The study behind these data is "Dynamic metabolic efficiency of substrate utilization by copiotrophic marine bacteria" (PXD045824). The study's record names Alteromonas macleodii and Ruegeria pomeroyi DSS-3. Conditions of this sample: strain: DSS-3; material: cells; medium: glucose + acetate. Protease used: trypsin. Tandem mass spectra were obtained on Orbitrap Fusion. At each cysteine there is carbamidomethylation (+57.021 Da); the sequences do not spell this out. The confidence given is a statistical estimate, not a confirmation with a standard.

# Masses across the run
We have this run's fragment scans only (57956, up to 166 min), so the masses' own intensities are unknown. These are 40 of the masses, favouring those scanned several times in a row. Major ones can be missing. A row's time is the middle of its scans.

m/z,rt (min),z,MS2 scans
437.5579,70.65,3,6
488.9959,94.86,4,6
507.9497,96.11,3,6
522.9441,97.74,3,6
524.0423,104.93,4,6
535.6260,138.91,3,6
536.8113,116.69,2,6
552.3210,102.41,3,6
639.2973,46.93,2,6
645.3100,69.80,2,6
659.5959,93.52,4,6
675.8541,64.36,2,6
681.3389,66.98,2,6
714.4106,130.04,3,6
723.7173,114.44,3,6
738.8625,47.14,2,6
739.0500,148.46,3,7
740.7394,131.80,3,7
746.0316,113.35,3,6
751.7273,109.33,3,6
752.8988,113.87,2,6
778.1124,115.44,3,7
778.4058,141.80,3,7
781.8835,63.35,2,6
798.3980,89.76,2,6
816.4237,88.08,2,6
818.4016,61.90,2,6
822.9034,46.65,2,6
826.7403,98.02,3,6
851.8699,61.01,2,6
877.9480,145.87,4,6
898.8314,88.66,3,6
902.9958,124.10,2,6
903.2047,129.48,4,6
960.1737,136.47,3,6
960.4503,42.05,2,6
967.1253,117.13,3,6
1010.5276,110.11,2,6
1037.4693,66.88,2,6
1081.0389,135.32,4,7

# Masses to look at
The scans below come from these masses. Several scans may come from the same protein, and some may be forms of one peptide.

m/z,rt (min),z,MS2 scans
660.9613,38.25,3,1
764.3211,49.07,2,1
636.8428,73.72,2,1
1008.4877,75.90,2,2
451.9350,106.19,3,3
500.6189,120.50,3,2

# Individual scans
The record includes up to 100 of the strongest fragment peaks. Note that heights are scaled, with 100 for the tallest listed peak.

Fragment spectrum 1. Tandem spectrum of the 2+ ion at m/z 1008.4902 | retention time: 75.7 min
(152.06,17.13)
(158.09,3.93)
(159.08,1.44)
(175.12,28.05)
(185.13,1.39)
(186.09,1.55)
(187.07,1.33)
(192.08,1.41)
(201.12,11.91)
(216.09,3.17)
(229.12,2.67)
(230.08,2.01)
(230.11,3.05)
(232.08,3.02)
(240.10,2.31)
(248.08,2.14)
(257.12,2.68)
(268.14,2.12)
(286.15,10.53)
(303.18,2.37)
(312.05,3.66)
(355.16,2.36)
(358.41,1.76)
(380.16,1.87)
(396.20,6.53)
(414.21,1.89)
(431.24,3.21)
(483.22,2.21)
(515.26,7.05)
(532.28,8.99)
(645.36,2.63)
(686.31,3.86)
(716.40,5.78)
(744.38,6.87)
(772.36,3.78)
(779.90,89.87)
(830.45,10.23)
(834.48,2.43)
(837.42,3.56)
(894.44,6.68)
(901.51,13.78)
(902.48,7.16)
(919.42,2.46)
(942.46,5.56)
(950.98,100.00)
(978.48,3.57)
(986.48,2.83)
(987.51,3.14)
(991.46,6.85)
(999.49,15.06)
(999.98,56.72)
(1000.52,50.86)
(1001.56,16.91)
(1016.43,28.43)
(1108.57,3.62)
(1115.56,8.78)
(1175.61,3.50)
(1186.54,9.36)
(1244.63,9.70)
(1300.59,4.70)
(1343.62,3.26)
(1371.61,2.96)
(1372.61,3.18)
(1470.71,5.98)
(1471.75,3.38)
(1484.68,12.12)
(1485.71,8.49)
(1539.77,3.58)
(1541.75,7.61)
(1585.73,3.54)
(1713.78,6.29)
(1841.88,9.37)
Labelled peaks: 158.09 (y1-NH3+) | 159.08 (internal AS) | 175.12 (y1+) | 185.13 (internal AL) | 186.09 (internal AN) | 187.07 (internal DA) | 201.12 (a2+) | 229.12 (b2+) | 230.08 (internal GGD) | 230.11 (internal TQ) | 257.12 (internal QQ) | 286.15 (y2-NH3+) | 303.18 (y2+) | 414.21 (y3-NH3+) | 431.24 (y3+) | 515.26 (y4-NH3+) | 532.28 (y4+) | 645.36 (y5+) | 686.31 (b14++) | 716.40 (y6+) | 744.38 (y13++) | 772.36 (b8+) | 779.90 (y14++) | 830.45 (y7+) | 837.42 (y15++) | 894.44 (y17++) | 942.46 (y18-NH3++) | 950.98 (y18++) | 999.49 (p-H2O++) | 999.98 (p-NH3++) | 1016.43 (b10+) | 1115.56 (y10+) | 1186.54 (b12+) | 1244.63 (y11+) | 1300.59 (b13+) | 1343.62 (a14+) | 1371.61 (b14+) | 1372.61 (b14+ 13C) | 1470.71 (y13-NH3+) | 1484.68 (b15+) | 1541.75 (y14-NH3+) | 1585.73 (b16+) | 1713.78 (b17+) | 1841.88 (b18+)
Ranked matches:
1. DLGGDASREDVANALTQQR (very high, 99%)

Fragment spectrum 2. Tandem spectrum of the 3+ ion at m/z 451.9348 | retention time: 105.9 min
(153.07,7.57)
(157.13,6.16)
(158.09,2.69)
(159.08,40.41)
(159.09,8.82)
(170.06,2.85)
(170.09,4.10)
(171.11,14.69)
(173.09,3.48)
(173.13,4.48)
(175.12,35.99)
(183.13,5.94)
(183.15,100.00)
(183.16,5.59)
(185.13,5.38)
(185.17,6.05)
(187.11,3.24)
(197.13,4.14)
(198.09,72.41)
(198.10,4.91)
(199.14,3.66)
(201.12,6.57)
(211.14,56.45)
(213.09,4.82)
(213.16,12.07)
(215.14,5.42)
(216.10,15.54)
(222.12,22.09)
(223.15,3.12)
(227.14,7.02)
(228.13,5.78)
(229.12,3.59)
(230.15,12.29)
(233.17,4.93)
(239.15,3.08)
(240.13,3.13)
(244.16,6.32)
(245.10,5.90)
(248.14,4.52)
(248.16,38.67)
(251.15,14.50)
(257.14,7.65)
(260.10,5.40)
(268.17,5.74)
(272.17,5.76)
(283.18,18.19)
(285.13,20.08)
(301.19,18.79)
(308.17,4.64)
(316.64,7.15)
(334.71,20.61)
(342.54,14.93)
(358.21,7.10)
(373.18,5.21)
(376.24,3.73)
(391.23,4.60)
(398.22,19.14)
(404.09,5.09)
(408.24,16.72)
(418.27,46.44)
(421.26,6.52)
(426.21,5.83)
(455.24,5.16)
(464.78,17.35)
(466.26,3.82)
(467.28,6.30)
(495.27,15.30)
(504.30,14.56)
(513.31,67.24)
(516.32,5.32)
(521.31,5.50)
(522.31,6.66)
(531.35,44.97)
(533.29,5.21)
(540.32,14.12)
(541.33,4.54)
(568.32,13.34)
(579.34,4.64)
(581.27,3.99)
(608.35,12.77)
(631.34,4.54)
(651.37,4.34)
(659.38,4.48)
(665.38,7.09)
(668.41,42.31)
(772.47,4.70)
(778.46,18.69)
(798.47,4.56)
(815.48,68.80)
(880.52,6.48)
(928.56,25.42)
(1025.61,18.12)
Labelled peaks: 159.08 (b2+) | 171.11 (internal GL) | 183.15 (internal LP-CO) | 197.13 (internal LT-H2O) | 198.09 (b3-H2O+) | 201.12 (y4-NH3++) | 211.14 (internal LP) | 215.14 (internal LT) | 216.10 (b3+) | 223.15 (internal HL-CO) | 230.15 (y2-H2O+) | 248.16 (y2+) | 251.15 (internal HL) | 257.14 (internal FH-CO) | 268.17 (internal GLP) | 285.13 (internal FH) | 308.17 (internal HLG) | 334.71 (y6++) | 358.21 (internal PLF) | 398.22 (internal LFH) | 408.24 (y7++) | 418.27 (y4+) | 421.26 (internal HLGL) | 455.24 (internal FHLG) | 464.78 (y8++) | 495.27 (internal PLFH) | 504.30 (y9-H2O++) | 513.31 (y9++) | 521.31 (b6-H2O+) | 531.35 (y5+) | 608.35 (internal PLFHL) | 665.38 (internal PLFHLG) | 668.41 (y6+) | 815.48 (y7+) | 928.56 (y8+) | 1025.61 (y9+)
Ranked matches:
1. GTGLPLFHLGLTK (very high, 99%)

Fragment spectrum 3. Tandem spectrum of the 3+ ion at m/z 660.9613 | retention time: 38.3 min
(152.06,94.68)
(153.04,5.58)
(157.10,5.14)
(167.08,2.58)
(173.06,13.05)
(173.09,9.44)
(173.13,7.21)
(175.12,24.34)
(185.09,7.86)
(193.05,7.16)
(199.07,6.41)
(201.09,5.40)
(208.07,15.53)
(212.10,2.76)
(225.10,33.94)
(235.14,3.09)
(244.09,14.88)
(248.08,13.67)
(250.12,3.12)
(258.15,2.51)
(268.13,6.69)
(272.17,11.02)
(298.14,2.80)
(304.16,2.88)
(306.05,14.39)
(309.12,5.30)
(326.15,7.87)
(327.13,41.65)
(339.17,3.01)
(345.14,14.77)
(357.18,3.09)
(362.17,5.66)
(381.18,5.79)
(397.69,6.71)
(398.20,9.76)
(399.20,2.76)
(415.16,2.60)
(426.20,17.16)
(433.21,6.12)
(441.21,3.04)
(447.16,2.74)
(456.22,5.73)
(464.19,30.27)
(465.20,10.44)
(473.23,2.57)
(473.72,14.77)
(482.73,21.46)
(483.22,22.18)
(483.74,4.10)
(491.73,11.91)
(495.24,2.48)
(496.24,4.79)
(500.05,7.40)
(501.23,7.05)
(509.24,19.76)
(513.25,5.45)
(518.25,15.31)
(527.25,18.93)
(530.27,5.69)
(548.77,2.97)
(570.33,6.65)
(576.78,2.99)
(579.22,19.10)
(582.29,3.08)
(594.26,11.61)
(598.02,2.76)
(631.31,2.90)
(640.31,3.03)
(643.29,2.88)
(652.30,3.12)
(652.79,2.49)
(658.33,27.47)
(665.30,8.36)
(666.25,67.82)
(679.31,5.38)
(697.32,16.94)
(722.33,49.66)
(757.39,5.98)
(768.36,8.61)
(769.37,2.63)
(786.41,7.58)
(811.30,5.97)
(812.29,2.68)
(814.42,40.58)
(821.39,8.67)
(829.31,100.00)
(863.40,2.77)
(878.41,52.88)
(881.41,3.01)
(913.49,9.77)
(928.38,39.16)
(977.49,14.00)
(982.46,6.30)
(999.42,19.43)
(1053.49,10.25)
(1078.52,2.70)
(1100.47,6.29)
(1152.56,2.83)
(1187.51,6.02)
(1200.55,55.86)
Labelled peaks: 157.10 (internal PS-CO) | 167.08 (internal PS-H2O) | 173.09 (internal TA) | 175.12 (y1+) | 185.09 (internal PS) | 225.10 (b2+) | 304.16 (y2+) | 326.15 (b3+) | 357.18 (internal APST) | 397.69 (b8++) | 415.16 (y6++) | 441.21 (b9++) | 447.16 (y3-NH3+) | 464.19 (y3+) | 465.20 (internal VYSD) | 482.73 (b10-H2O++) | 483.22 (b10-NH3++) | 491.73 (b10++) | 518.25 (b11-H2O++) | 527.25 (b11++) | 576.78 (b12++) | 579.22 (y4+) | 658.33 (b13++) | 666.25 (y5+) | 679.31 (b7-H2O+) | 697.32 (b7+) | 811.30 (y6-H2O+) | 812.29 (y6-NH3+) | 829.31 (y6+) | 863.40 (b9-H2O+) | 881.41 (b9+) | 928.38 (y7+) | 982.46 (b10+) | 999.42 (y8+) | 1053.49 (b11+) | 1100.47 (y9+) | 1152.56 (b12+) | 1187.51 (y10+)
Ranked matches:
1. SHTKGDAPSTAVYSDCER (very high, 99%)
Probable second peptide in the scan: DGATVGVGAGQM[Oxidation]SR (2+, m/z 661.31): 173.06 (b2+) | 244.09 (b3+) | 345.14 (b4+) | 501.23 (b6+) | 594.26 (y5+) | 665.30 (y6+) | 722.33 (y7+) | 821.39 (y8+) | 878.41 (y9+) | 977.49 (y10+)

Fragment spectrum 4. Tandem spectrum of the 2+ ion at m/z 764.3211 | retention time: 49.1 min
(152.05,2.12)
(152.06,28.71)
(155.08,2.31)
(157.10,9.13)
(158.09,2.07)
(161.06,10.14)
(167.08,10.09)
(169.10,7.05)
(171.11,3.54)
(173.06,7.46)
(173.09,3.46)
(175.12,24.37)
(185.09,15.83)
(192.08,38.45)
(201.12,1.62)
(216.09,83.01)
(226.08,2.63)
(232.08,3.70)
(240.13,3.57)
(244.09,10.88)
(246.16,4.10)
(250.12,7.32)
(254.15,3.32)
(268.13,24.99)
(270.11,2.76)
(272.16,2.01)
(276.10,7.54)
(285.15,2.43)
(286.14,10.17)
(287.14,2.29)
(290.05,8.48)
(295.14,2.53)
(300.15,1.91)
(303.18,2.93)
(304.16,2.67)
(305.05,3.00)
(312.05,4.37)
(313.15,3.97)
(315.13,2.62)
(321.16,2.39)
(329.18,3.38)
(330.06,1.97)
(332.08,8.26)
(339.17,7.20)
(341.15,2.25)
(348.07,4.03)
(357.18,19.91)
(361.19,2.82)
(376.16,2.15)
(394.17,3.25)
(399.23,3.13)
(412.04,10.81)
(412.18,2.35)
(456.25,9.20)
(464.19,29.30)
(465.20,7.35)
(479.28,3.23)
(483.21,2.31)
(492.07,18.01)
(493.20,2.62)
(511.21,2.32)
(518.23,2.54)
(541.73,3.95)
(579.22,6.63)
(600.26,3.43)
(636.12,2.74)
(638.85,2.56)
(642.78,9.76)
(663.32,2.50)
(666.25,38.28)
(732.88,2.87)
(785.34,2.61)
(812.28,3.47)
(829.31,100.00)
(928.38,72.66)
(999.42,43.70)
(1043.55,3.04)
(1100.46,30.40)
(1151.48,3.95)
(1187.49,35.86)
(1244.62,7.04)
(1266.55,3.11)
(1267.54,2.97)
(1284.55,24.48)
Relative to scan 3, this peptide measures about 453.23 Da lighter. Shared peaks include scan 3's y3+, y4+, y5+, y6+, y7+, y8+, y9+ and y10+. Moved by the same mass: scan 3's b7+ to 244.09 (b3+ here), b11+ to 600.26 (b7+ here).
Labelled peaks: 155.08 (internal TA-H2O) | 157.10 (internal PS-CO) | 158.09 (y1-NH3+) | 167.08 (internal PS-H2O) | 169.10 (internal AP) | 171.11 (internal AV) | 173.06 (b2+) | 173.09 (internal TA) | 175.12 (y1+) | 185.09 (internal PS) | 226.08 (b3-H2O+) | 244.09 (b3+) | 254.15 (internal TAV-H2O) | 268.13 (internal PST-H2O) | 272.16 (internal TAV) | 286.14 (internal PST) | 287.14 (y2-NH3+) | 304.16 (y2+) | 313.15 (a4+) | 341.15 (b4+) | 357.18 (internal APST) | 456.25 (internal PSTAV) | 464.19 (y3+) | 511.21 (b6-H2O+) | 541.73 (y9-H2O++) | 579.22 (y4+) | 600.26 (b7+) | 642.78 (y11++) | 666.25 (y5+) | 812.28 (y6-NH3+) | 829.31 (y6+) | 928.38 (y7+) | 999.42 (y8+) | 1100.46 (y9+) | 1187.49 (y10+) | 1266.55 (y11-H2O+) | 1267.54 (y11-NH3+) | 1284.55 (y11+)
Ranked matches:
1. GDAPSTAVYSDCER (very high, 99%)

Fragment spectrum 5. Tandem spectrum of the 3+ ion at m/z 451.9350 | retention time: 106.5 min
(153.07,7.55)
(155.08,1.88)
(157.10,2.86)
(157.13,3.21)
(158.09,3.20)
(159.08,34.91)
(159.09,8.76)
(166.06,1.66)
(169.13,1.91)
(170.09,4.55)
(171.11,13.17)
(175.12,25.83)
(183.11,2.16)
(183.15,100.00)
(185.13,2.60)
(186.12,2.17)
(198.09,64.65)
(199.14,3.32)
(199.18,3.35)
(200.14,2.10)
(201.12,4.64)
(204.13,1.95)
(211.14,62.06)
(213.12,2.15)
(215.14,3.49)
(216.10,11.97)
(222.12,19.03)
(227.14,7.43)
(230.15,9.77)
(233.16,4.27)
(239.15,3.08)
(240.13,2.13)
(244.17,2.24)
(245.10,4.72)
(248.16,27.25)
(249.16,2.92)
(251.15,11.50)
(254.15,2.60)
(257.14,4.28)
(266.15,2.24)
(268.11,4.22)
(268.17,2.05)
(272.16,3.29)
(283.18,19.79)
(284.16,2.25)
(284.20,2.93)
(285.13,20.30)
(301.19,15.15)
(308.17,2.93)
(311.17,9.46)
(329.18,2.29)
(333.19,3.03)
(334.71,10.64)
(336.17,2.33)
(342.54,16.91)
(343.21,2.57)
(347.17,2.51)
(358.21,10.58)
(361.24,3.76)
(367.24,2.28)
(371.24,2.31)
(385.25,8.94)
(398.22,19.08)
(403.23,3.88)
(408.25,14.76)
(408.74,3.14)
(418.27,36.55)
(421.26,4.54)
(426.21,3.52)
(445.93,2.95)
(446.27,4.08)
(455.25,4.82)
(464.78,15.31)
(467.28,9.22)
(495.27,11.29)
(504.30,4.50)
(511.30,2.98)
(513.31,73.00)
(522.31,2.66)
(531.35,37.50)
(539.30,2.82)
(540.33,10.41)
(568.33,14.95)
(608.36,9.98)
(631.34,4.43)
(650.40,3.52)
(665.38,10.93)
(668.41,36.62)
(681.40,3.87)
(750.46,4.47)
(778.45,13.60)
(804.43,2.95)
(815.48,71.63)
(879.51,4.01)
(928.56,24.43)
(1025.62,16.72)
Same precursor as scan 2. Shared peaks include scan 2's y6+, y6++, y7+, y7++, y8+, y8++, y9+ and y9++.
Labelled peaks: 159.08 (b2+) | 171.11 (internal GL) | 183.15 (internal LP-CO) | 198.09 (b3-H2O+) | 201.12 (y4-NH3++) | 211.14 (internal LP) | 215.14 (internal LT) | 216.10 (b3+) | 230.15 (y2-H2O+) | 248.16 (y2+) | 251.15 (internal HL) | 254.15 (internal TGL-H2O) | 257.14 (internal FH-CO) | 268.17 (internal GLP) | 272.16 (internal TGL) | 284.20 (internal LGL) | 285.13 (internal FH) | 301.19 (a4+) | 308.17 (internal HLG) | 311.17 (b4-H2O+) | 329.18 (b4+) | 334.71 (y6++) | 358.21 (internal PLF) | 361.24 (y3+) | 398.22 (internal LFH) | 408.25 (y7++) | 418.27 (y4+) | 421.26 (internal HLGL) | 445.93 (p-H2O+++) | 446.27 (p-H2O+++ 13C) | 464.78 (y8++) | 495.27 (internal PLFH) | 513.31 (y9++) | 531.35 (y5+) | 608.36 (internal PLFHL) | 650.40 (y6-H2O+) | 665.38 (internal PLFHLG) | 668.41 (y6+) | 815.48 (y7+) | 928.56 (y8+) | 1025.62 (y9+)
Ranked matches:
1. GTGLPLFHLGLTK (very high, 99%)

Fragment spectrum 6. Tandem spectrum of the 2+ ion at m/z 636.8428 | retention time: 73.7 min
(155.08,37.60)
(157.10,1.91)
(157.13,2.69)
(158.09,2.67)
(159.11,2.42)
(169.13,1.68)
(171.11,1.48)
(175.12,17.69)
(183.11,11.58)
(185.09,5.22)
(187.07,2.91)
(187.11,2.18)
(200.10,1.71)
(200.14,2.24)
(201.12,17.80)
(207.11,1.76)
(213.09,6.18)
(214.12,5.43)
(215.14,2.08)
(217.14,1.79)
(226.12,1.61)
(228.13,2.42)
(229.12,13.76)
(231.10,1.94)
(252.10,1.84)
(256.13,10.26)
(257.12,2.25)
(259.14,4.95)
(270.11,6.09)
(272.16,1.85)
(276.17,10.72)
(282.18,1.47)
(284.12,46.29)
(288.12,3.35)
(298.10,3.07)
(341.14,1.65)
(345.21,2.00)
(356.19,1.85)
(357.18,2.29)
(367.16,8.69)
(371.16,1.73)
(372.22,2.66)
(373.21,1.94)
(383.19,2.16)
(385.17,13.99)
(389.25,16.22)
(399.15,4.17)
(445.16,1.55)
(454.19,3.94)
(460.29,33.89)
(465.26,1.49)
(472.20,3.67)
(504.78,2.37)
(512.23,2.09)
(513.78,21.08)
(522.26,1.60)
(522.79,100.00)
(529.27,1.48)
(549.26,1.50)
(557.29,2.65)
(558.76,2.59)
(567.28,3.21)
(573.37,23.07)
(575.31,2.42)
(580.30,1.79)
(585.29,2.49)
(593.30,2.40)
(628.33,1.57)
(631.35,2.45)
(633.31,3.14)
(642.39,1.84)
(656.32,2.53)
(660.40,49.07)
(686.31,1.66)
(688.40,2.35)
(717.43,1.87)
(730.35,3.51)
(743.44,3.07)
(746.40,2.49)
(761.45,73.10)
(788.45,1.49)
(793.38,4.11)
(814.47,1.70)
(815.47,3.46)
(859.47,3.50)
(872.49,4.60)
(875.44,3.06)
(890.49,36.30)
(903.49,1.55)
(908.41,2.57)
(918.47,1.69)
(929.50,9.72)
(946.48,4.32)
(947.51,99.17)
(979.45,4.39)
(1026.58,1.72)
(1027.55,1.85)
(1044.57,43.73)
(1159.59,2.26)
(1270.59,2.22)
Labelled peaks: 155.08 (internal PG) | 158.09 (y1-NH3+) | 175.12 (y1+) | 185.09 (internal DP-CO) | 187.07 (internal GE) | 201.12 (a2+) | 213.09 (internal DP) | 215.14 (internal LT) | 229.12 (b2+) | 231.10 (internal ET) | 259.14 (y2-NH3+) | 270.11 (internal DPG) | 276.17 (y2+) | 284.12 (internal PGE) | 288.12 (internal GET) | 372.22 (y3-NH3+) | 373.21 (internal TSLA) | 383.19 (b4+) | 385.17 (internal PGET) | 389.25 (y3+) | 399.15 (internal DPGE) | 460.29 (y4+) | 465.26 (y9-H2O++) | 472.20 (internal PGETS) | 512.23 (b5+) | 513.78 (y10-H2O++) | 522.79 (y10++) | 573.37 (y5+) | 580.30 (y11++) | 585.29 (internal PGETSL) | 628.33 (p-NH3++) | 642.39 (y6-H2O+) | 660.40 (y6+) | 743.44 (y7-H2O+) | 761.45 (y7+) | 872.49 (y8-H2O+) | 890.49 (y8+) | 929.50 (y9-H2O+) | 947.51 (y9+) | 1027.55 (y10-NH3+) | 1044.57 (y10+) | 1159.59 (y11+)
Ranked matches:
1. LDPGETSLALTR (very high, 99%)

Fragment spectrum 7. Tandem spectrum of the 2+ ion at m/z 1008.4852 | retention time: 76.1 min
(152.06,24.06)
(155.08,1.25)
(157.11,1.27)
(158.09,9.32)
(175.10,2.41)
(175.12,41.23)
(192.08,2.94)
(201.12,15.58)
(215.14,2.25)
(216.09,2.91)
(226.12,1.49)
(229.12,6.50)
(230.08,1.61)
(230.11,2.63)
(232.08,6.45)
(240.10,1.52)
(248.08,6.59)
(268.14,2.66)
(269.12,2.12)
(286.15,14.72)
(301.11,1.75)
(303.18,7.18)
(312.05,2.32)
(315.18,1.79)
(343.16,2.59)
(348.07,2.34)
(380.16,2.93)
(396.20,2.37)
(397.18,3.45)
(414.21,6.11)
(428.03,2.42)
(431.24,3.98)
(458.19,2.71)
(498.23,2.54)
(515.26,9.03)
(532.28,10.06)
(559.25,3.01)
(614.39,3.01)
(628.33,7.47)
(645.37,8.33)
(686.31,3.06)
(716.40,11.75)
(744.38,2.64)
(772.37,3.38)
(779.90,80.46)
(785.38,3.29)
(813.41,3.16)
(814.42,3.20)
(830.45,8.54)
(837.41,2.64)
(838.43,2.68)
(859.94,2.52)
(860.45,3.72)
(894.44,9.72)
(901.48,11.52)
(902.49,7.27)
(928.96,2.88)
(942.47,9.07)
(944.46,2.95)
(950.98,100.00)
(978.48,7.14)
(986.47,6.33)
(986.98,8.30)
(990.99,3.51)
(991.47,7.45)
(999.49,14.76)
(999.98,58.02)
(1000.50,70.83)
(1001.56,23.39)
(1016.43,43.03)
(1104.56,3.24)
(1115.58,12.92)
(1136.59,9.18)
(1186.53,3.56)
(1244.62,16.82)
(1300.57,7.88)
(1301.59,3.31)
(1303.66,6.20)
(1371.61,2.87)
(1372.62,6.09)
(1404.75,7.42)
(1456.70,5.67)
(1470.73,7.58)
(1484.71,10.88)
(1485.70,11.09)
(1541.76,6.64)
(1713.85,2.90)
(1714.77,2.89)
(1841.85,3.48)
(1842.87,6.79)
The same precursor as scan 1 and at about the same time. Recurring here: scan 1's y7+, y10+, y11+, y13++, y14++, y15++, y17++ and y18++.
Labelled peaks: 157.11 (y1-H2O+) | 158.09 (y1-NH3+) | 175.12 (y1+) | 201.12 (a2+) | 215.14 (internal LT) | 229.12 (b2+) | 230.08 (internal GGD) | 230.11 (internal TQ) | 286.15 (y2-NH3+) | 301.11 (internal GGDA) | 303.18 (y2+) | 315.18 (internal ASR) | 343.16 (b4+) | 414.21 (y3-NH3+) | 431.24 (y3+) | 458.19 (b5+) | 515.26 (y4-NH3+) | 532.28 (y4+) | 628.33 (y5-NH3+) | 645.37 (y5+) | 686.31 (b14++) | 716.40 (y6+) | 744.38 (y13++) | 772.37 (b8+) | 779.90 (y14++) | 813.41 (y7-NH3+) | 814.42 (y7-NH3+ 13C) | 830.45 (y7+) | 837.41 (y15++) | 894.44 (y17++) | 901.48 (y8+) | 942.47 (y18-NH3++) | 950.98 (y18++) | 999.49 (p-H2O++) | 999.98 (p-NH3++) | 1016.43 (b10+) | 1115.58 (y10+) | 1186.53 (b12+) | 1244.62 (y11+) | 1300.57 (b13+) | 1371.61 (b14+) | 1456.70 (a15+) | 1470.73 (y13-NH3+) | 1484.71 (b15+) | 1541.76 (y14-NH3+) | 1841.85 (b18+)
Ranked matches:
1. DLGGDASREDVANALTQQR (high, 90%)

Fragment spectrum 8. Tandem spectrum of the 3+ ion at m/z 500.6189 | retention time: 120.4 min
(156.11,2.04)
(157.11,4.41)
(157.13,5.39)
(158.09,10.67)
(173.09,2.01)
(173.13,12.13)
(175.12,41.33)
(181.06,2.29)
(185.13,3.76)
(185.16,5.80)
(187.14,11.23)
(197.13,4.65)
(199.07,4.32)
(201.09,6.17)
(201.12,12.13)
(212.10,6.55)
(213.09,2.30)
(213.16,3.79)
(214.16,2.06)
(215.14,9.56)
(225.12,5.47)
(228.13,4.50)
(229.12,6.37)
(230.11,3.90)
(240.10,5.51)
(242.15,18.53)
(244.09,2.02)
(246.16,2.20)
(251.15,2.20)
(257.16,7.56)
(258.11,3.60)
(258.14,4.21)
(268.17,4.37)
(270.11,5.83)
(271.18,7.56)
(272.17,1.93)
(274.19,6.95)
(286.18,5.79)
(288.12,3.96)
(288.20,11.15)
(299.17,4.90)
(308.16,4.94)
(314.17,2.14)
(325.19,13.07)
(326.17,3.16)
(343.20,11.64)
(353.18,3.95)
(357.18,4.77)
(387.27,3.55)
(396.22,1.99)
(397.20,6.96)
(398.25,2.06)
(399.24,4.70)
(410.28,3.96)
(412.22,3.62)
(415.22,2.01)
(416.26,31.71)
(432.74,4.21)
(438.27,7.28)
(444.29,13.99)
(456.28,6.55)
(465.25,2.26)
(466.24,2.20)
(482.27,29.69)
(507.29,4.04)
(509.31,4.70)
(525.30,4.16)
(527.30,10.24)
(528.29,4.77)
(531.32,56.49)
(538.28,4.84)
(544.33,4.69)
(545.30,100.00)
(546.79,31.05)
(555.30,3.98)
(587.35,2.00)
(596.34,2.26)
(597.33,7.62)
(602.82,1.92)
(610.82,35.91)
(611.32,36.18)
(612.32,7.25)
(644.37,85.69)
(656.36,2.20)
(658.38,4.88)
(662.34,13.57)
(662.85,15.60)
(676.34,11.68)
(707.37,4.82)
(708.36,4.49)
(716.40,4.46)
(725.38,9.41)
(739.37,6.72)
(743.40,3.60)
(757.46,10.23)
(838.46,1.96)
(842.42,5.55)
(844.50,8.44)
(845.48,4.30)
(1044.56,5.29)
Labelled peaks: 157.11 (y1-H2O+) | 157.13 (internal LA-CO) | 158.09 (y1-NH3+) | 173.09 (internal AE-CO) | 173.13 (internal SL-CO) | 175.12 (y1+) | 185.13 (internal LA) | 185.16 (internal LV-CO) | 187.14 (internal TL-CO) | 197.13 (internal TL-H2O) | 201.09 (internal AE) | 201.12 (internal SL) | 212.10 (internal QT-H2O) | 213.16 (internal LV) | 214.16 (a2+) | 215.14 (internal TL) | 225.12 (b2-NH3+) | 229.12 (internal VE) | 230.11 (internal QT) | 240.10 (internal EQ-H2O) | 242.15 (b2+) | 258.11 (internal EQ) | 268.17 (internal TLA-H2O) | 270.11 (internal AES-H2O) | 271.18 (y2-NH3+) | 286.18 (internal TLA) | 288.12 (internal AES) | 288.20 (y2+) | 314.17 (internal LAE) | 325.19 (b3-H2O+) | 326.17 (b3-NH3+) | 343.20 (b3+) | 357.18 (internal VEQ) | 398.25 (y3-H2O+) | 399.24 (y3-NH3+) | 415.22 (internal TLAE) | 416.26 (y3+) | 438.27 (b4-H2O+) | 456.28 (b4+) | 509.31 (b5-H2O+) | 527.30 (y4-H2O+) | 545.30 (y4+) | 644.37 (y5+) | 656.36 (b6+) | 725.38 (b7-H2O+) | 743.40 (b7+) | 757.46 (y6+) | 838.46 (b8-H2O+) | 1044.56 (y9+)
Ranked matches:
1. LQTLAESLVEQLR (very high, 99%)
Probable second peptide in the scan: RPIDPERIDQMISGIVR (4+, m/z 499.52): 274.19 (y2+) | 387.27 (y3+) | 444.29 (y4+) | 482.27 (b4+) | 531.32 (y5+) | 708.36 (b6+)

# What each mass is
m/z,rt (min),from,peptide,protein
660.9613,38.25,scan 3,SHTKGDAPSTAVYSDCER,DUF1643 domain-containing protein (Q5LLT3)
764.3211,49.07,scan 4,GDAPSTAVYSDCER,DUF1643 domain-containing protein (Q5LLT3)
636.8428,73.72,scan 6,LDPGETSLALTR,Parvulin-like PPIase (Q5LQN2)
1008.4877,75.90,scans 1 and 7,DLGGDASREDVANALTQQR,Parvulin-like PPIase (Q5LQN2)
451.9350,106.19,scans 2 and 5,GTGLPLFHLGLTK,DUF1643 domain-containing protein (Q5LLT3)
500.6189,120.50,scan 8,LQTLAESLVEQLR,Parvulin-like PPIase (Q5LQN2)

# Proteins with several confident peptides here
- Scans 1, 6, 7 and 8: 3 peptides of Parvulin-like PPIase (SPO2456, Q5LQN2). These scans cover residues 345-356 and 373-404 of its 412 residues.
- Scans 2, 3, 4 and 5: 3 peptides of DUF1643 domain-containing protein (SPO3838, Q5LLT3). These scans cover residues 5-22 and 136-148 of its 168 residues.